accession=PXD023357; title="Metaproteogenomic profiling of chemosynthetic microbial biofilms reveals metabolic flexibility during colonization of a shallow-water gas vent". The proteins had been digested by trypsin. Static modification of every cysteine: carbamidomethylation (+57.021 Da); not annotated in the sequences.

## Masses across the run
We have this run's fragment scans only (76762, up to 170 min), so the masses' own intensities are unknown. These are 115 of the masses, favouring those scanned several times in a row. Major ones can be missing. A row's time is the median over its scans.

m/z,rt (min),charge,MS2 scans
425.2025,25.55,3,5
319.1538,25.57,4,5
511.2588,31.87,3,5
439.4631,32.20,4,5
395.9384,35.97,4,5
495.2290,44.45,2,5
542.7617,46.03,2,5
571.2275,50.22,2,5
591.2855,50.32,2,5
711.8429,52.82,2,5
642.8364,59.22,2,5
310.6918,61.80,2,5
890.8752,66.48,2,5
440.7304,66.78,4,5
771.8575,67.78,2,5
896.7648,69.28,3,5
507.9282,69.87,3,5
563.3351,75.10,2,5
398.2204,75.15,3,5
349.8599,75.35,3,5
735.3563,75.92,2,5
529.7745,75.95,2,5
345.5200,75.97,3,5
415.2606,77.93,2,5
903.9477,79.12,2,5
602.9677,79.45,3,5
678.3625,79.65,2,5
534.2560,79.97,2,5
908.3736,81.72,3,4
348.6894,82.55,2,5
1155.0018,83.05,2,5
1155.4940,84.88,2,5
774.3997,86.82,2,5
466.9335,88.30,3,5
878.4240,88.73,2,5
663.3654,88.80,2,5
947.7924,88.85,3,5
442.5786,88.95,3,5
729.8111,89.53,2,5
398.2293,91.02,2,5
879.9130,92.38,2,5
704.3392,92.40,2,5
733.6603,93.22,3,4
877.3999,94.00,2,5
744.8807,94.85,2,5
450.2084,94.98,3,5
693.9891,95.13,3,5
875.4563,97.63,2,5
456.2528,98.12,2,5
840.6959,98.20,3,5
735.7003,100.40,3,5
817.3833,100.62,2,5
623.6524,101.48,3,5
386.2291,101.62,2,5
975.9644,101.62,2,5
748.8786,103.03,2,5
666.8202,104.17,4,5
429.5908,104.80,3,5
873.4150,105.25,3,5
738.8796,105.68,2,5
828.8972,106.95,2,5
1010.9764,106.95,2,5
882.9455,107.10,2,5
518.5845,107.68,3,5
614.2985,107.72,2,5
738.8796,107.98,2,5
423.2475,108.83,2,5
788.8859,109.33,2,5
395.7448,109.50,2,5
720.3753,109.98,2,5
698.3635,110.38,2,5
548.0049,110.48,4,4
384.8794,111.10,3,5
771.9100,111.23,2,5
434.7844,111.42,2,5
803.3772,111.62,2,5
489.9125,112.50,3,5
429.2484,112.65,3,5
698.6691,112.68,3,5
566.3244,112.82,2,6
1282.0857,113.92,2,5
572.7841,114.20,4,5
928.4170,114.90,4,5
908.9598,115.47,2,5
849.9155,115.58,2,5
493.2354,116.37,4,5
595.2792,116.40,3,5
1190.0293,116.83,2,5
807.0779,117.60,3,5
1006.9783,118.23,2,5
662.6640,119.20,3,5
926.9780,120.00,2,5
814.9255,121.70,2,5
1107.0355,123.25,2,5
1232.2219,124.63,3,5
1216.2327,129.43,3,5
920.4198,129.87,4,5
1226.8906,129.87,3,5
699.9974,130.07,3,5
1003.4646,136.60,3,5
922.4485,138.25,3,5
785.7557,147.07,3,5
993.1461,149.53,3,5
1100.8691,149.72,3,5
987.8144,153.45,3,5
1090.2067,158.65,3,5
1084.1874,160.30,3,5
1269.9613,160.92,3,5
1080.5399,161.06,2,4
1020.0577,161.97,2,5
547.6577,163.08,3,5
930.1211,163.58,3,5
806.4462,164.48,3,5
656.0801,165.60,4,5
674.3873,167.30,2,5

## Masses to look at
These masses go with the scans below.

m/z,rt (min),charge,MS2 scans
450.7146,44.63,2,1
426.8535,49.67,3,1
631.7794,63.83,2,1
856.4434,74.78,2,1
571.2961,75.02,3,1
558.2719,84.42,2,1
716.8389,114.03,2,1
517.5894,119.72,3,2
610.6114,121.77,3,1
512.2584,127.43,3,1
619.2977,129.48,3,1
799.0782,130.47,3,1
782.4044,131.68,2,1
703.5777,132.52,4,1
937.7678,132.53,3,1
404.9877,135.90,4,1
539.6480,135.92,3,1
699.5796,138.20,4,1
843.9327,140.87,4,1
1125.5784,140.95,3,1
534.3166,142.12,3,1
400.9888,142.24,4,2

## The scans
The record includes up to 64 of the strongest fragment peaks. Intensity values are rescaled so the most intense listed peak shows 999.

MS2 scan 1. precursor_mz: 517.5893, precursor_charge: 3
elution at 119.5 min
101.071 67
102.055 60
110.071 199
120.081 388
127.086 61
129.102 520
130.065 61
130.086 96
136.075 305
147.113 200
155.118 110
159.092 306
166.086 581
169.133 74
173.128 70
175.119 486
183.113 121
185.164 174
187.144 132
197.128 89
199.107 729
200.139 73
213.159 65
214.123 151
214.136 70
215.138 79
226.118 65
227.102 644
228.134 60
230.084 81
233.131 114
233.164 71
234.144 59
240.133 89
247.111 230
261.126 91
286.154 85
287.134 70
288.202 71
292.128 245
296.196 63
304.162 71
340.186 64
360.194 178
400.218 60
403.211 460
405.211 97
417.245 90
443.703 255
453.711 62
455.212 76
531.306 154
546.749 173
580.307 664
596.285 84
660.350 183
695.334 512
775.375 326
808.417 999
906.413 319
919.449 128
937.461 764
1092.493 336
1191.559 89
Fragment ions: {"y1": 175.119, "y3": 403.211, "y8": 1092.493, "y6": 775.375, "y7": 906.413, "imm. W": 159.092, "b2": 247.111, "y5": 660.350, "b3": 360.194, "y8(2+)": 546.749, "y4": 531.306, "b2-CH4SO": 183.113, "y9": 1191.559, "y9(2+)": 596.285, "b3-CH4SO": 296.196, "y7(2+)": 453.711, "imm. E": 102.055}
Leading candidate: VM(+15.99)LVWMDEKPMR, confident, 99%

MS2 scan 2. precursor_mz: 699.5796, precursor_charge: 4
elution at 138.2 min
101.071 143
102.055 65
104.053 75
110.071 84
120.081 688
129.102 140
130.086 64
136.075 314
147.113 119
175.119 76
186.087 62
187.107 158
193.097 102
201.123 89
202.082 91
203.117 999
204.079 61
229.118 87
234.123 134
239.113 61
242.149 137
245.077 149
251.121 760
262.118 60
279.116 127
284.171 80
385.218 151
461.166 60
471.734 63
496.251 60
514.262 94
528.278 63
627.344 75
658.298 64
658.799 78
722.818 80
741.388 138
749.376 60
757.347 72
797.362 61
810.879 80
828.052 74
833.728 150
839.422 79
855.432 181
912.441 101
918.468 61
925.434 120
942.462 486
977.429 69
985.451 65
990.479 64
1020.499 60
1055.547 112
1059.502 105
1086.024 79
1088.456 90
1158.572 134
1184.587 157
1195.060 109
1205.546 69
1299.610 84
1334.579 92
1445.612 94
Fragment ions: no ion series assigned
Leading candidate: none found

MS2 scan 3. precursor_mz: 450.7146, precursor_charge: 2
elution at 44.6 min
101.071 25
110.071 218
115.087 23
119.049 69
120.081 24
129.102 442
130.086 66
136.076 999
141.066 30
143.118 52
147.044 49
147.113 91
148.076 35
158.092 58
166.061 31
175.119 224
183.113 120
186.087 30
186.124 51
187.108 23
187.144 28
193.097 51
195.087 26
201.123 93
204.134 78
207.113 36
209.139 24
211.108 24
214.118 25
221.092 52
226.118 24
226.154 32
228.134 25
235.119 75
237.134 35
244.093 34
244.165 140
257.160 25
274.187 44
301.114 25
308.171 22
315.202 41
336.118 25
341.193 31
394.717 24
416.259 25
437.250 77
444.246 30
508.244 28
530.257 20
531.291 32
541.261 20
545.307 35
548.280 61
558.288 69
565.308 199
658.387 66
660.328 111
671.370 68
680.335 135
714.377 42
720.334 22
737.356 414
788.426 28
Fragment ions: {"imm. Y": 136.076, "y6": 737.356, "y1": 175.119, "y4": 565.308, "y5": 680.335, "y3": 437.250, "y4-NH3": 548.280, "y1-NH3": 158.092, "b2": 221.092, "a2": 193.097, "y2": 274.187, "int(DQ)": 244.093, "int(GDQ)": 301.114, "b3": 336.118, "y2-NH3": 257.160, "imm. Q": 101.071, "y6-NH3": 720.334}
Leading candidate: YGDQYVR, confident, 99%

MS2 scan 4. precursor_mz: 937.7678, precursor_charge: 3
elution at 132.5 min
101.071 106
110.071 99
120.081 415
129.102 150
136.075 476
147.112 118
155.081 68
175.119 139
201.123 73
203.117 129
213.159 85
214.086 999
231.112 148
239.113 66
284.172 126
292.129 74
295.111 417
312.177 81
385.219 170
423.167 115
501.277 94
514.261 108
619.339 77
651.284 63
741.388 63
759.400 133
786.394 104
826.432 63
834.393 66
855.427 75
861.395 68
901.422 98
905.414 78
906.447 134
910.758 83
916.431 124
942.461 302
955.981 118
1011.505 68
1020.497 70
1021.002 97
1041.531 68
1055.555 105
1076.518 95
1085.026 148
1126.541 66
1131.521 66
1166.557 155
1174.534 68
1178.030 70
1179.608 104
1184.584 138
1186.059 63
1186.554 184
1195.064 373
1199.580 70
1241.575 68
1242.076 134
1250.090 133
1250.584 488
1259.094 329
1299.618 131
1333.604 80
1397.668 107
Fragment ions: no ion series assigned
Leading candidate: not identified

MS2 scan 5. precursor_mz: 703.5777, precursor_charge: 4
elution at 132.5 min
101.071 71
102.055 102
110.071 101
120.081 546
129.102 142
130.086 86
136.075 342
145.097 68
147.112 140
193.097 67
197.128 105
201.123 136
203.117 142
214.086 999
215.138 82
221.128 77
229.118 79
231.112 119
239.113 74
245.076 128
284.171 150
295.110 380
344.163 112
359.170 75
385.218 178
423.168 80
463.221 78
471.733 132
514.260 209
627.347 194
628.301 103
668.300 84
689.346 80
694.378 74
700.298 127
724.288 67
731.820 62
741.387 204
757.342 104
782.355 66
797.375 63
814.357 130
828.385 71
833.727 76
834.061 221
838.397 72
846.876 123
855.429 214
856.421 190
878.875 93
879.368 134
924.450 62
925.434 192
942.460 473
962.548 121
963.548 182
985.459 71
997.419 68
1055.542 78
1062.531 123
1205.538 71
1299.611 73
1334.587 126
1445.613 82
Fragment ions: {"imm. F": 120.081, "y8": 942.460, "b2": 295.110, "imm. Y": 136.075, "y7": 855.429, "y4": 514.260, "y6": 741.387, "y5": 627.347, "y8-NH3": 925.434, "y3": 385.218, "y2": 284.171, "y1-H2O": 129.102, "y1": 147.112, "int(IS)": 201.123, "y8(2+)": 471.733, "b13(2+)": 814.357, "int(DE)": 245.076, "b11(2+)": 700.298, "b2-CH4SO": 231.112, "imm. E": 102.055, "imm. H": 110.071, "b14(2+)": 878.875, "y1-NH3": 130.086, "b3": 423.168, "int(D(+14.02)V)": 229.118, "y8-NH3(2+)": 463.221, "y9": 1055.542, "b3-CH4SO": 359.170, "int(TH)": 239.113, "y11": 1299.611, "y7-NH3": 838.397, "imm. Q": 101.071, "y8-H2O": 924.450}
Leading candidate: FM(+15.99)QGYED(+14.02)VRDQIDEISNNLETHK, unlikely, 35%; else FM(+15.99)QGYEDVRD(+14.02)QIDEISNNLETHK, unlikely, 20%; else FM(+15.99)QGYE(+14.02)DVRDQIDEISNNLETHK, unlikely, 15%; else FM(+15.99)QGYEDVR(+14.02)DQIDEISNNLETHK, unlikely, 15%
The doubt is over which residue is modified.

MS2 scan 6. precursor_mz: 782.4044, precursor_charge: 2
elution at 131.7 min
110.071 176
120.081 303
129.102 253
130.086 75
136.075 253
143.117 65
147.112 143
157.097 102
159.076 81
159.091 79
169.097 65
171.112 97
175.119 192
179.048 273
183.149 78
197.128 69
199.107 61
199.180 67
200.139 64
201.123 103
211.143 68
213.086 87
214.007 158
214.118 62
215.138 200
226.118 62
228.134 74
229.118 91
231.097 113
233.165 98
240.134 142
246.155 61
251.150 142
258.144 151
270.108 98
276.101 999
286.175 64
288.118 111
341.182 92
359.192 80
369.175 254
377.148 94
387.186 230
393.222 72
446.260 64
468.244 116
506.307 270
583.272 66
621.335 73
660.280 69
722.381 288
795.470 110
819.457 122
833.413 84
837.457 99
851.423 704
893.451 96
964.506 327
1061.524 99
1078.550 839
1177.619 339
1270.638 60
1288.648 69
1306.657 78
Fragment ions: {"y7": 851.423, "y10": 1177.619, "imm. F": 120.081, "y6": 722.381, "y4": 506.307, "b4-H2O": 369.175, "a2": 129.102, "b4": 387.186, "y1": 175.119, "b3": 258.144, "b3-H2O": 240.134, "int(GTE)": 288.118, "b2": 157.097, "int(GTE-H2O)": 270.108, "y7-H2O": 833.413, "a4": 359.192, "y11": 1306.657, "y5": 621.335, "y3": 393.222, "y11-H2O": 1288.648, "y2": 246.155}
Leading candidate: VGTELNVETDLFAR, confident, 99%

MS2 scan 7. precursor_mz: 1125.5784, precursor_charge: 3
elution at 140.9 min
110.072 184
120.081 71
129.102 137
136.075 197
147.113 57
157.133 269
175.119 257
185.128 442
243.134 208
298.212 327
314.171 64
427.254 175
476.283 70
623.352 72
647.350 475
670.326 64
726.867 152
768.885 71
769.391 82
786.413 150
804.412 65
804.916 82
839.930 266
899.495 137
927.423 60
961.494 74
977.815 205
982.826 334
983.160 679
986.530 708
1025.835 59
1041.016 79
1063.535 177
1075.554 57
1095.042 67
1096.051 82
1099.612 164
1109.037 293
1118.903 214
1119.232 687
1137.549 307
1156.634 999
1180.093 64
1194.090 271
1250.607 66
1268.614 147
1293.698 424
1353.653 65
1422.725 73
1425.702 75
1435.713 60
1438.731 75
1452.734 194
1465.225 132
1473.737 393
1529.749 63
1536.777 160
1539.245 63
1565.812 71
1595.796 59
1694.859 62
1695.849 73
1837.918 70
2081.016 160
Fragment ions: {"y10": 1156.634, "y8": 986.530, "precursor-NH3(3+)": 1119.232, "y11(2+)": 647.350, "b2": 185.128, "y11": 1293.698, "y27(2+)": 1473.737, "b3": 298.212, "b22(2+)": 1137.549, "b21(2+)": 1109.037, "b23(2+)": 1194.090, "a2": 157.133, "y15(2+)": 839.930, "y1": 175.119, "precursor-H2O(3+)": 1118.903, "int(IE)": 243.134, "imm. Y": 136.075, "b14": 1452.734, "imm. H": 110.072, "y29(3+)": 1063.535, "b4": 427.254, "y9": 1099.612, "y13": 1536.777, "b14(2+)": 726.867, "y6": 786.413, "y7": 899.495, "y27-NH3(2+)": 1465.225, "y14(2+)+i": 804.916, "y6-NH3": 769.391, "b16+i": 1695.849, "y12": 1422.725, "y5": 623.352, "imm. F": 120.081, "b15": 1565.812, "y13(2+)": 768.885, "y4": 476.283, "b13": 1353.653, "y14(2+)": 804.412, "int(IEA)": 314.171, "y28-NH3(2+)": 1529.749, "b16": 1694.859, "b14-NH3": 1435.713, "y28(3+)": 1025.835}
Leading candidate: AIIEPGGSIRDDEVIEAANEHGISLYFTTVR isolated at M+2, confident, 99%

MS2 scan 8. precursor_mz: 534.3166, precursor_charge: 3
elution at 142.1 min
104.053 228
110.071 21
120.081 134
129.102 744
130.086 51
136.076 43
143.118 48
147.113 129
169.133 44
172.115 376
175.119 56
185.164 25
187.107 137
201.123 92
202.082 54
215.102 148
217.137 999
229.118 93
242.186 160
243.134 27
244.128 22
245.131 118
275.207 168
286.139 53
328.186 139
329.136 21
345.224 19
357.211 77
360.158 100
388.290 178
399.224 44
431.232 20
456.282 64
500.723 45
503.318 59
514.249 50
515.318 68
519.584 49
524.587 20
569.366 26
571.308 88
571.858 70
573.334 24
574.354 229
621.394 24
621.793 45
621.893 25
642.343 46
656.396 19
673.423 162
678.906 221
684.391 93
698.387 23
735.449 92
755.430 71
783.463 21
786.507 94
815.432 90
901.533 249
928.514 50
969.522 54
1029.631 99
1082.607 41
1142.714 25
Fragment ions: {"a2": 217.137, "y1-H2O": 129.102, "y8": 901.533, "y5": 574.354, "imm. M": 104.053, "y12(2+)": 678.906, "y3": 388.290, "y2": 275.207, "y6": 673.423, "int(LK)": 242.186, "int(DV)": 215.102, "int(IDV)": 328.186, "int(DV-CO)": 187.107, "y1": 147.113, "b2": 245.131, "b3": 360.158, "y9": 1029.631, "y7": 786.507, "int(ID)": 229.118, "y13(2+)": 735.449, "int(ID-CO)": 201.123, "b7": 815.432, "int(LKD)": 357.211, "y10(2+)": 571.858, "y9(2+)": 515.318, "int(DVLK)": 456.282, "y4": 503.318, "int(VAD)": 286.139, "y1-NH3": 130.086, "b8": 928.514, "int(DIVA)": 399.224, "y10": 1142.714, "y11(2+)+i": 621.893, "y11(2+)": 621.394, "int(KD)": 244.128, "y6-NH3": 656.396}
Leading candidate: MIDVLKDIVADIKK, confident, 99%

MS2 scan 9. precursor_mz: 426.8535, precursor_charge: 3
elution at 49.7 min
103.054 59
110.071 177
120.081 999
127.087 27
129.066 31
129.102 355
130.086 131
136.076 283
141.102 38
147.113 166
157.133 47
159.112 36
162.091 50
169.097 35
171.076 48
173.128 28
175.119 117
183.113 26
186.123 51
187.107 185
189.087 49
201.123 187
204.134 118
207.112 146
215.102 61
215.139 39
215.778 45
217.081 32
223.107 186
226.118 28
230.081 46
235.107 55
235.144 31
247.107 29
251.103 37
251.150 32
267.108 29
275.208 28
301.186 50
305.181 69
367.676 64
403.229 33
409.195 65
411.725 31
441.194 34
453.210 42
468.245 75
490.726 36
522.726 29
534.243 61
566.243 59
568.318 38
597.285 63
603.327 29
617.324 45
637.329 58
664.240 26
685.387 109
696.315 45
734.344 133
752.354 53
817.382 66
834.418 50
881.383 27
Fragment ions: {"imm. F": 120.081, "y1-H2O": 129.102, "imm. Y": 136.076, "int(SY-CO)": 223.107, "y2-NH3": 187.107, "imm. H": 110.071, "y1": 147.113, "a2": 207.112, "y6": 734.344, "y1-NH3": 130.086, "y2": 204.134, "y4": 468.245, "y3": 305.181, "y7-CH4SO": 817.382, "y7-CH4SO(2+)": 409.195, "y6(2+)": 367.676, "y5": 597.285, "y9-CH4SO(2+)": 534.243, "y9(2+)": 566.243, "b2": 235.107, "y2-H2O": 186.123, "int(SY)": 251.103, "y8-CH4SO(2+)": 490.726, "y7(2+)": 441.194, "y8(2+)": 522.726, "int(HE)": 267.108, "y7": 881.383}
Leading candidate: FSYM(+15.99)HEYTGK, confident, 99%

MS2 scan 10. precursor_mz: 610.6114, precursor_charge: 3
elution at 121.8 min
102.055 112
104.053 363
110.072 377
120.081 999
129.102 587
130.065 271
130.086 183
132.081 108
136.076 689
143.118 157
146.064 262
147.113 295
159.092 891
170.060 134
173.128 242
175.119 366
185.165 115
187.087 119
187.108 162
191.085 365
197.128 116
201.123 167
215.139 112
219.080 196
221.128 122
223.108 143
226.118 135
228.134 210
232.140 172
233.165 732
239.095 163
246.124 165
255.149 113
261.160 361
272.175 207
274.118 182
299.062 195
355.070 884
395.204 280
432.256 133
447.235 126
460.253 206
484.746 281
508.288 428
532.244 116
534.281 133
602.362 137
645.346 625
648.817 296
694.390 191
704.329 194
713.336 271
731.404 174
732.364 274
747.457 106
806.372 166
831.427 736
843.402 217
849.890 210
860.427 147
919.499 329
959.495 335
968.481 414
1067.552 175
Fragment ions: {"imm. W": 159.092, "y6": 831.427, "imm. Y": 136.076, "y5": 645.346, "y4": 508.288, "y7": 968.481, "imm. H": 110.072, "y1": 175.119, "a2": 191.085, "imm. M": 104.053, "y7(2+)": 484.746, "y3": 395.204, "y11(2+)": 713.336, "y13(2+)": 849.890, "b2": 219.080, "y11-H2O(2+)": 704.329, "y2": 232.140, "y12(2+)": 806.372}
Leading candidate: MSWDNDIHWHLYGR, confident, 99%

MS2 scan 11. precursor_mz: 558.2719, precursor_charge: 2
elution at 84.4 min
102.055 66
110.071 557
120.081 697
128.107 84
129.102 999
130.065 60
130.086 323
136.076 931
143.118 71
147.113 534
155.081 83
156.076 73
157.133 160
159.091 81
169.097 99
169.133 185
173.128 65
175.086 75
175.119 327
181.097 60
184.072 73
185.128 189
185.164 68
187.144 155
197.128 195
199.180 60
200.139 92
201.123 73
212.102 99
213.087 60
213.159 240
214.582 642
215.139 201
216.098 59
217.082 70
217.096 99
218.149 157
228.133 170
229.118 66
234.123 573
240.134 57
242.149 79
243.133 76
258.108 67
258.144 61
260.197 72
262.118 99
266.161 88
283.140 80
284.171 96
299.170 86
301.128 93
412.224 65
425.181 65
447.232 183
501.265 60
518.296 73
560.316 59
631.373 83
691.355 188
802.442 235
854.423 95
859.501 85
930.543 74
Fragment ions: {"y1-H2O": 129.102, "imm. Y": 136.076, "imm. F": 120.081, "a2": 234.123, "imm. H": 110.071, "y1": 147.113, "y1-NH3": 130.086, "y5": 691.355, "y3": 447.232, "b2": 262.118, "y2": 284.171, "y6": 854.423, "y2-H2O": 266.161, "b3": 425.181, "y4": 560.316}
Leading candidate: NFYMIYHK, probable, 90%

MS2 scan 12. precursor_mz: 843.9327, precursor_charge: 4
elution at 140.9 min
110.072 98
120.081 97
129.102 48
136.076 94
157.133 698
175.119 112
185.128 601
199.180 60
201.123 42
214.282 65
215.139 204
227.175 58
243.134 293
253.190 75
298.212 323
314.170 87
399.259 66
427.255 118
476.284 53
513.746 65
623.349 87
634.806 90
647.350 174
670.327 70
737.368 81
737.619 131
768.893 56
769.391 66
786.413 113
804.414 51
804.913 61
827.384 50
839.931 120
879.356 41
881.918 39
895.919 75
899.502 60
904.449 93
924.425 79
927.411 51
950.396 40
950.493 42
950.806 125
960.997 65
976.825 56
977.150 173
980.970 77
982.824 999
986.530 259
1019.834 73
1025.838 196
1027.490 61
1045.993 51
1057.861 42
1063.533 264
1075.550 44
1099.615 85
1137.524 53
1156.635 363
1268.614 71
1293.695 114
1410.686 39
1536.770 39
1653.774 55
Fragment ions: {"y27(3+)": 982.824, "a2": 157.133, "b2": 185.128, "y10": 1156.635, "b3": 298.212, "int(IE)": 243.134, "y29(3+)": 1063.533, "y8": 986.530, "int(IE-CO)": 215.139, "y28(3+)": 1025.838, "y11(2+)": 647.350, "y15(2+)": 839.931, "b4": 427.255, "y11": 1293.695, "y6": 786.413, "y1": 175.119, "imm. H": 110.072, "imm. F": 120.081, "imm. Y": 136.076, "y16(2+)": 904.449, "int(IEA)": 314.170, "y5": 623.349, "y9": 1099.615, "a4": 399.259, "y6-NH3": 769.391, "y17(2+)": 960.997, "y14(2+)+i": 804.913, "int(II-CO)": 199.180, "y7": 899.502, "int(II)": 227.175, "y13(2+)": 768.893, "y4": 476.284, "y14(2+)": 804.414, "int(SI)": 201.123, "y13": 1536.770}
Leading candidate: AIIEPGGSIRDDEVIEAANEHGISLYFTTVR, confident, 99%

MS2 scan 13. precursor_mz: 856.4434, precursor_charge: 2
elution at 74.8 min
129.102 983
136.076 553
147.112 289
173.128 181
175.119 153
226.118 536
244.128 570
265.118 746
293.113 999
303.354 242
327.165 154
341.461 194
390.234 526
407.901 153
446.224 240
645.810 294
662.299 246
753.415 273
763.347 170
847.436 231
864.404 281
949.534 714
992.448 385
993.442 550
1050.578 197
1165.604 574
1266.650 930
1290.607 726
Fragment ions: {"y1-H2O": 129.102, "y12": 1266.650, "y9": 949.534, "y11": 1165.604, "int(DK)": 244.128, "imm. Y": 136.076, "y4": 390.234, "y1": 147.112, "y7": 753.415, "b6": 662.299, "b4": 446.224, "precursor-H2O(2+)": 847.436, "y10": 1050.578, "b7": 763.347}
Leading candidate: TTDKTDTPVSLYAATK, probable, 90%

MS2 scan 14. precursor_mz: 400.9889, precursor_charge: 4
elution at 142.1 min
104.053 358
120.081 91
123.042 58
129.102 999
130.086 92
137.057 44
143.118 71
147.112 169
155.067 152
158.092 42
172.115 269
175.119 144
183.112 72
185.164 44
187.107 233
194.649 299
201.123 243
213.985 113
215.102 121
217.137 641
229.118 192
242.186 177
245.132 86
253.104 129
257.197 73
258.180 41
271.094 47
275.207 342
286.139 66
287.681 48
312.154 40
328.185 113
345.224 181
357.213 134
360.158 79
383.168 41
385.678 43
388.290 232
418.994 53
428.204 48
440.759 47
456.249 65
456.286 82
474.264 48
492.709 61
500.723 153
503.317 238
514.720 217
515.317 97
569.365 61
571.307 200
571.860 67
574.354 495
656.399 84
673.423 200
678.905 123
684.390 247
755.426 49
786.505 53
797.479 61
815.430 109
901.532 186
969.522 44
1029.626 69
Same neutral mass as scan 8, at another charge and at about the same time. Recurring here: that scan's y5, y6, y7, y8, y9, y9(2+), y10(2+) and y12(2+).
Fragment ions: {"y1-H2O": 129.102, "a2": 217.137, "y5": 574.354, "imm. M": 104.053, "y2": 275.207, "y3(2+)": 194.649, "int(ID-CO)": 201.123, "y4": 503.317, "int(DV-CO)": 187.107, "y3": 388.290, "y6": 673.423, "int(ID)": 229.118, "y8": 901.532, "int(LK)": 242.186, "y1": 147.112, "int(LKD)": 357.213, "y12(2+)": 678.905, "int(DV)": 215.102, "int(IDV)": 328.185, "b7": 815.430, "y9(2+)": 515.317, "y1-NH3": 130.086, "b2": 245.132, "y6-NH3": 656.399, "b3": 360.158, "y2-H2O": 257.197, "y9": 1029.626, "y10(2+)": 571.860, "int(VAD)": 286.139, "b8-NH3(2+)": 456.249, "y7": 786.505, "y5(2+)": 287.681, "y2-NH3": 258.180}
Leading candidate: MIDVLKDIVADIKK, confident, 99%

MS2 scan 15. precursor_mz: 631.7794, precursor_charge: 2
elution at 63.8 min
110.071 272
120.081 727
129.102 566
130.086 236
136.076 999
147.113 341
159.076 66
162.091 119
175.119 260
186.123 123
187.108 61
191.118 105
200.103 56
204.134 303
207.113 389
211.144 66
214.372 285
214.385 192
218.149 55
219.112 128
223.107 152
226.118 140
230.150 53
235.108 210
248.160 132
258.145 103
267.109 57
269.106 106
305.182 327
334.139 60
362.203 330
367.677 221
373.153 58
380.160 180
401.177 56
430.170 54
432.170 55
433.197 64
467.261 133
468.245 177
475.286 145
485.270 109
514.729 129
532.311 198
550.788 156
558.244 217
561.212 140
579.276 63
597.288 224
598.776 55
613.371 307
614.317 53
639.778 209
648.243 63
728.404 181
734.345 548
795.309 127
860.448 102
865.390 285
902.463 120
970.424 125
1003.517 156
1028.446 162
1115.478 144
Against scan 9, this peptide measures about 15.99 Da lighter. Recurring here: that scan's b2, y1, y2, y3, y4, y5, y6 and y6(2+). Shifted by that mass, divided by the ion's charge: that scan's y7 to 865.390, y7(2+) to 433.197, y8(2+) to 514.729, y9(2+) to 558.244.
Fragment ions: {"imm. Y": 136.076, "imm. F": 120.081, "y1-H2O": 129.102, "y6": 734.345, "a2": 207.113, "y1": 147.113, "y3": 305.182, "y2": 204.134, "y7": 865.390, "imm. H": 110.071, "y1-NH3": 130.086, "y5": 597.288, "y6(2+)": 367.677, "y9(2+)": 558.244, "b2": 235.108, "b3-H2O": 380.160, "y4": 468.245, "y8": 1028.446, "y9": 1115.478, "int(YMHE)": 561.212, "y8(2+)": 514.729, "b6": 795.309, "y2-H2O": 186.123, "int(MH)": 269.106, "int(TG)": 159.076, "y7(2+)": 433.197, "y5-H2O": 579.276, "y2-NH3": 187.108, "int(HE)": 267.109, "int(YMH)": 432.170, "int(HEY)": 430.170}
Leading candidate: FSYMHEYTGK, confident, 99%

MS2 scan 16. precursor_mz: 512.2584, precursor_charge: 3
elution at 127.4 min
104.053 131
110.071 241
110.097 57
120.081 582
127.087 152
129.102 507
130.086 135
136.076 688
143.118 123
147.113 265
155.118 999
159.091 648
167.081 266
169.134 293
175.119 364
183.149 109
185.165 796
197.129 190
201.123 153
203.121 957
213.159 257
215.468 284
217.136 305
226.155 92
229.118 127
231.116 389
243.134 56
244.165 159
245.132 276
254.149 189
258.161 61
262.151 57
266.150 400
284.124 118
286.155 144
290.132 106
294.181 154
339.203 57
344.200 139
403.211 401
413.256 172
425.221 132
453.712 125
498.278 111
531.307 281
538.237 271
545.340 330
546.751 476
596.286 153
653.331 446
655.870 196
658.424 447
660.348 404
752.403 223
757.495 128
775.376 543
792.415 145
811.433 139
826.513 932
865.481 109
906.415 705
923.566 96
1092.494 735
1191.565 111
Against scan 1, the neutral mass is about 15.99 Da lighter. Recurring here: that scan's y5, y6, y7, y7(2+), y8, y8(2+), y9 and y9(2+). Moved by the same mass: scan 1's b2 to 231.116, b3 to 344.200.
Fragment ions: {"a2": 203.121, "y8": 1092.494, "y7": 906.415, "imm. W": 159.091, "y6": 775.376, "y8(2+)": 546.751, "y5": 660.348, "y3": 403.211, "b2": 231.116, "y1": 175.119, "y4": 531.307, "y8-NH3(2+)": 538.237, "y9(2+)": 596.286, "b3": 344.200, "imm. M": 104.053, "y7(2+)": 453.712, "y9": 1191.565}
Leading candidate: VMLVWMDEKPMR, confident, 99%

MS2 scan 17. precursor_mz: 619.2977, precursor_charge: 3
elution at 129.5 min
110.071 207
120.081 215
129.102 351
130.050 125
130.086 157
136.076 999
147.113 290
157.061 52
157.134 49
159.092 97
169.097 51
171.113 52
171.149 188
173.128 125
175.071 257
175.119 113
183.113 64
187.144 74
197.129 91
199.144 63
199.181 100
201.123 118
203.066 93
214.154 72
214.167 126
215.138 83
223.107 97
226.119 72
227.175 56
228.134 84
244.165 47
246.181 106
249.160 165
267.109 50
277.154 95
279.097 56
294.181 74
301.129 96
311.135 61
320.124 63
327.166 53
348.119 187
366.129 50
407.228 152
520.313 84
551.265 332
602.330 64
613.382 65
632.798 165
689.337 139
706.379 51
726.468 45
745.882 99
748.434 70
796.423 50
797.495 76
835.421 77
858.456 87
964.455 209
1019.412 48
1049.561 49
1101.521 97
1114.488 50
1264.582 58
Fragment ions: {"imm. Y": 136.076, "y1-H2O": 129.102, "y9(2+)": 551.265, "y1": 147.113, "a2": 175.071, "y8": 964.455, "imm. H": 110.071, "b3-H2O": 348.119, "int(YL-CO)": 249.160, "y10(2+)": 632.798, "y1-NH3": 130.086, "y11(2+)": 689.337, "int(SL-CO)": 173.128, "int(SL)": 201.123, "y2": 246.181, "int(LL-CO)": 199.181, "y12(2+)": 745.882, "y9": 1101.521, "int(YH)": 301.129, "int(YL)": 277.154, "b2": 203.066, "y4-NH3(2+)": 215.138, "y7": 835.421, "int(SL-H2O)": 183.113, "y10": 1264.582, "int(LL)": 227.175, "y6": 706.379, "int(HE)": 267.109, "b3": 366.129}
Leading candidate: DSYLLYHEEMESLVK, confident, 99%

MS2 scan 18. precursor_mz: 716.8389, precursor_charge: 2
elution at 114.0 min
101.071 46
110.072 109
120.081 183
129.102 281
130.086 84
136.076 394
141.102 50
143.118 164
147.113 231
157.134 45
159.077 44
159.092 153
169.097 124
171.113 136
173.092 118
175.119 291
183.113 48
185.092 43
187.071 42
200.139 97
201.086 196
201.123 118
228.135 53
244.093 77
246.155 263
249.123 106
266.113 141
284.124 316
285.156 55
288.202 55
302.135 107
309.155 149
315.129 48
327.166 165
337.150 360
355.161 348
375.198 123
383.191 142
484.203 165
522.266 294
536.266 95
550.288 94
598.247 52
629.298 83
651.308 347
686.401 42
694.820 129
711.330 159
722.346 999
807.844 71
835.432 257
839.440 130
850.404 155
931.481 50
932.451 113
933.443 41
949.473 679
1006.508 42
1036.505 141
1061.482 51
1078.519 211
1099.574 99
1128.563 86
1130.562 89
Fragment ions: no ion series assigned
Leading candidate: no peptide assigned

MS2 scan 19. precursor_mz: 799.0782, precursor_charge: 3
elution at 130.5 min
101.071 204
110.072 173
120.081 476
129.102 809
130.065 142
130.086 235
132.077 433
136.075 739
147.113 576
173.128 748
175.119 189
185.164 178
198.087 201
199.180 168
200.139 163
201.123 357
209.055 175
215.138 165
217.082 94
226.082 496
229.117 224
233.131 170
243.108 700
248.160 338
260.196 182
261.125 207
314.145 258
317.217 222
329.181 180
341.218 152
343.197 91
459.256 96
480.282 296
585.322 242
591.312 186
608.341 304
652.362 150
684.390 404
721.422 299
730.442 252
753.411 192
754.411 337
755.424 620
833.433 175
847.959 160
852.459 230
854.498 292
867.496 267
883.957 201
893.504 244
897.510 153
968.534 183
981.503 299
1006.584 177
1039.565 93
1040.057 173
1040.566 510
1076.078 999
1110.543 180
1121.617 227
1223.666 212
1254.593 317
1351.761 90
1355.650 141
Fragment ions: {"y1-H2O": 129.102, "a2": 173.128, "imm. Y": 136.075, "y1": 147.113, "b2": 201.123, "y7": 730.442, "y8": 893.504, "y1-NH3": 130.086, "y10": 1121.617, "imm. Q": 101.071, "y17(2+)": 883.957, "b3": 329.181, "y9": 1006.584, "y16(2+)": 833.433}
Leading candidate: SIQNWTGTN(+0.98)GTLDIYAGDKLVK, probable, 85%; else other, unlikely, 15%

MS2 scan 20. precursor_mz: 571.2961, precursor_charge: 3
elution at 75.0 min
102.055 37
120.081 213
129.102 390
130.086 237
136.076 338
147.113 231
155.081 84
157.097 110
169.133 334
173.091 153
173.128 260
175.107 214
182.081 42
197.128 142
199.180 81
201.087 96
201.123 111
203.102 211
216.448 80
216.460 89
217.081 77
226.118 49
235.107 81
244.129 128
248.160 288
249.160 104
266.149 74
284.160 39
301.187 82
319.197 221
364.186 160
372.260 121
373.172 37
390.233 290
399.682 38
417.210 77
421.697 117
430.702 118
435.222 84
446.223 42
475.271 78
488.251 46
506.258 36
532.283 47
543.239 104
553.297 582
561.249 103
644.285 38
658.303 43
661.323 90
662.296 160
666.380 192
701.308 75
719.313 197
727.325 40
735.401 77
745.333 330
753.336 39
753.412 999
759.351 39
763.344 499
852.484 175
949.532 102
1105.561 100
The same neutral mass as scan 13, at another charge and at about the same time. Shared peaks include scan 13's b4, b6, b7, y1, y4, y7 and y9.
Fragment ions: {"y7": 753.412, "y5": 553.297, "b7": 763.344, "y1-H2O": 129.102, "imm. Y": 136.076, "int(PV-CO)": 169.133, "b7-H2O": 745.333, "y4": 390.233, "y2": 248.160, "int(SL-CO)": 173.128, "y1-NH3": 130.086, "y1": 147.113, "y3": 319.197, "a2": 175.107, "b2": 203.102, "y6": 666.380, "y8": 852.484, "int(SLY)": 364.186, "b6": 662.296, "int(AT)": 173.091, "int(PV)": 197.128, "int(DK)": 244.129, "b8(2+)": 430.702, "b8-H2O(2+)": 421.697, "int(SL)": 201.123, "y9": 949.532, "int(SLYA)": 435.222, "int(AT-H2O)": 155.081, "y3-H2O": 301.187, "int(YA)": 235.107, "y9(2+)": 475.271, "y7-H2O": 735.401, "int(TD)": 217.081, "int(PVS-H2O)": 266.149, "b4": 446.223, "int(PVS)": 284.160, "b6-H2O": 644.285, "b7-H2O(2+)": 373.172}
Leading candidate: TTDKTDTPVSLYAATK, confident, 98%

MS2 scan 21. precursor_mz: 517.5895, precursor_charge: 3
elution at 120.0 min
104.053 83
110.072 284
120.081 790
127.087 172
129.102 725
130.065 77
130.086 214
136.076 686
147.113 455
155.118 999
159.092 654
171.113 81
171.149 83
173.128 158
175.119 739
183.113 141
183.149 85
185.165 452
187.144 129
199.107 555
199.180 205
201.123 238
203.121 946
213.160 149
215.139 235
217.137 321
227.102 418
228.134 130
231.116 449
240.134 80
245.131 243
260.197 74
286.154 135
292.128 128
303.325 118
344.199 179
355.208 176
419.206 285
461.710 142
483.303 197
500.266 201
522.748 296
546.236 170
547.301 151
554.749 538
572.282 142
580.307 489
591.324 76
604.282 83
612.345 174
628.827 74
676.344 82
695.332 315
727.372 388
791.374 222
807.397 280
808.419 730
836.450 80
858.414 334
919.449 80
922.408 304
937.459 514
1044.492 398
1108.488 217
Compared with scan 16, this peptide measures about 15.99 Da heavier. Recurring here: scan 16's b2, b3 and y1. Moved by the same mass: scan 16's y3 to 419.206, y4 to 547.301, y5 to 676.344, y6 to 791.374, y7 to 922.408.
Fragment ions: {"a2": 203.121, "y1": 175.119, "imm. W": 159.092, "y8(2+)": 554.749, "b2": 231.116, "y8-CH4SO": 1044.492, "y6-CH4SO": 727.372, "y7-CH4SO": 858.414, "y7": 922.408, "y8-CH4SO(2+)": 522.748, "y3": 419.206, "y6": 791.374, "y8": 1108.488, "y4-CH4SO": 483.303, "b3": 344.199, "y3-CH4SO": 355.208, "y5-CH4SO": 612.345, "y8-NH3(2+)": 546.236, "y4": 547.301, "y7(2+)": 461.710, "y9-CH4SO(2+)": 572.282, "y9(2+)": 604.282, "imm. M": 104.053, "y5": 676.344}
Leading candidate: VMLVWMDEKPM(+15.99)R, confident, 99%

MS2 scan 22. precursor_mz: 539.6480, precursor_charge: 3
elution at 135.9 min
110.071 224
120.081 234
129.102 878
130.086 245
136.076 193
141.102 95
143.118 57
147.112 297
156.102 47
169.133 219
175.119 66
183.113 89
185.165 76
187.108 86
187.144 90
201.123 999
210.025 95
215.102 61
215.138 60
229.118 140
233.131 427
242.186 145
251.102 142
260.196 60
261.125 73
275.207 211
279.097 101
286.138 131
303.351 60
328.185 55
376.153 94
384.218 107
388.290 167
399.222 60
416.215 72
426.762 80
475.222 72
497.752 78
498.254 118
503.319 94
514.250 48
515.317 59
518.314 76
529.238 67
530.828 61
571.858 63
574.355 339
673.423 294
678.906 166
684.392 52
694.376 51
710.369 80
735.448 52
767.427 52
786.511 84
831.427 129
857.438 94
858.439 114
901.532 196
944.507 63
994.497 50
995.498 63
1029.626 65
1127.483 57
Relative to scan 8, this peptide measures about 15.99 Da heavier. Shared peaks include scan 8's y6, y7, y8, y9, y9(2+), y10(2+), y12(2+) and y13(2+). Moved by the same mass: that scan's b2 to 261.125, b3 to 376.153, b7 to 831.427, b8 to 944.507.
Fragment ions: {"y1-H2O": 129.102, "a2": 233.131, "y5": 574.355, "y1": 147.112, "y6": 673.423, "y1-NH3": 130.086, "y2": 275.207, "y8": 901.532, "y3": 388.290, "y12(2+)": 678.906, "int(VAD)": 286.138, "b7": 831.427, "y4": 503.319, "b3": 376.153, "y7": 786.511, "precursor-CH4SO(3+)": 518.314, "b2": 261.125, "b7(2+)": 416.215, "b4": 475.222, "y9": 1029.626, "y10(2+)": 571.858, "b8": 944.507, "int(DIVA)": 399.222, "y9(2+)": 515.317, "int(IDV)": 328.185, "b7-CH4SO": 767.427, "y13(2+)": 735.448}
Leading candidate: M(+15.99)IDVLKDIVADIKK, confident, 99%

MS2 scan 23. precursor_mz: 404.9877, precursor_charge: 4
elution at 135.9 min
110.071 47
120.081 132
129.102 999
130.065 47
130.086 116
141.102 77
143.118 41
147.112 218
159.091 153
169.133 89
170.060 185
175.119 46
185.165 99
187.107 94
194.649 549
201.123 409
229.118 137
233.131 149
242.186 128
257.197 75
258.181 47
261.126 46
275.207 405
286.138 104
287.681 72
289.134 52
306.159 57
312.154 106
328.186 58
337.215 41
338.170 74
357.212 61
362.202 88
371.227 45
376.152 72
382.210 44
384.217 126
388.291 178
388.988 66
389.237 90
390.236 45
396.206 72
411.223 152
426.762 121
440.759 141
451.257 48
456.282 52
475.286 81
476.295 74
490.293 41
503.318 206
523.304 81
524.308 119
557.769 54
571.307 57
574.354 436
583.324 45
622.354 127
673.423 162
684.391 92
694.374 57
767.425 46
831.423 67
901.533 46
Same neutral mass as scan 22, at another charge and at about the same time. Shared peaks include scan 22's b7, y1, y2, y3, y4, y5, y6 and y8.
Fragment ions: {"y1-H2O": 129.102, "y3(2+)": 194.649, "y5": 574.354, "y2": 275.207, "y1": 147.112, "y4": 503.318, "y3": 388.291, "y6": 673.423, "b4-CH4SO": 411.223, "a2": 233.131, "b5-CH4SO": 524.308, "y1-NH3": 130.086, "b3-CH4SO": 312.154, "int(VAD)": 286.138, "precursor-CH4SO(4+)+i": 389.237, "y2-H2O": 257.197, "b3": 376.152, "y5(2+)": 287.681, "b7": 831.423, "precursor-CH4SO(4+)": 388.988, "int(LKD)": 357.212, "int(IDV)": 328.186, "int(DVLK)": 456.282, "y2-NH3": 258.181, "b2": 261.126, "b7-CH4SO": 767.425, "y8": 901.533, "y6(2+)": 337.215}
Leading candidate: M(+15.99)IDVLKDIVADIKK, confident, 99%

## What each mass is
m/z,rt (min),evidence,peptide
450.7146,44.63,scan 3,YGDQYVR
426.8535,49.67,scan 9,FSYM(+15.99)HEYTGK
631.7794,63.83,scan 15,FSYMHEYTGK
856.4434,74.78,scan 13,TTDKTDTPVSLYAATK
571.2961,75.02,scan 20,TTDKTDTPVSLYAATK
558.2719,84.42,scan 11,NFYMIYHK
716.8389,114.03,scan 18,no label
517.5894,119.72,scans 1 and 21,VM(+15.99)LVWMDEKPMR
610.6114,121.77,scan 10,MSWDNDIHWHLYGR
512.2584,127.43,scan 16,VMLVWMDEKPMR
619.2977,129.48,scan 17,DSYLLYHEEMESLVK
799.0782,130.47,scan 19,SIQNWTGTN(+0.98)GTLDIYAGDKLVK
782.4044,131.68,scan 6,VGTELNVETDLFAR
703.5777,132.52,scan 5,FM(+15.99)QGYED(+14.02)VRDQIDEISNNLETHK (site uncertain)
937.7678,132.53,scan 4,no label
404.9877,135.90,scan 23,M(+15.99)IDVLKDIVADIKK
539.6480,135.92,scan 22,M(+15.99)IDVLKDIVADIKK
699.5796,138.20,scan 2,no label
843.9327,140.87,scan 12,AIIEPGGSIRDDEVIEAANEHGISLYFTTVR
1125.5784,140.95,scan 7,AIIEPGGSIRDDEVIEAANEHGISLYFTTVR isolated at M+2
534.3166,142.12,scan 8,MIDVLKDIVADIKK
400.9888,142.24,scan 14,MIDVLKDIVADIKK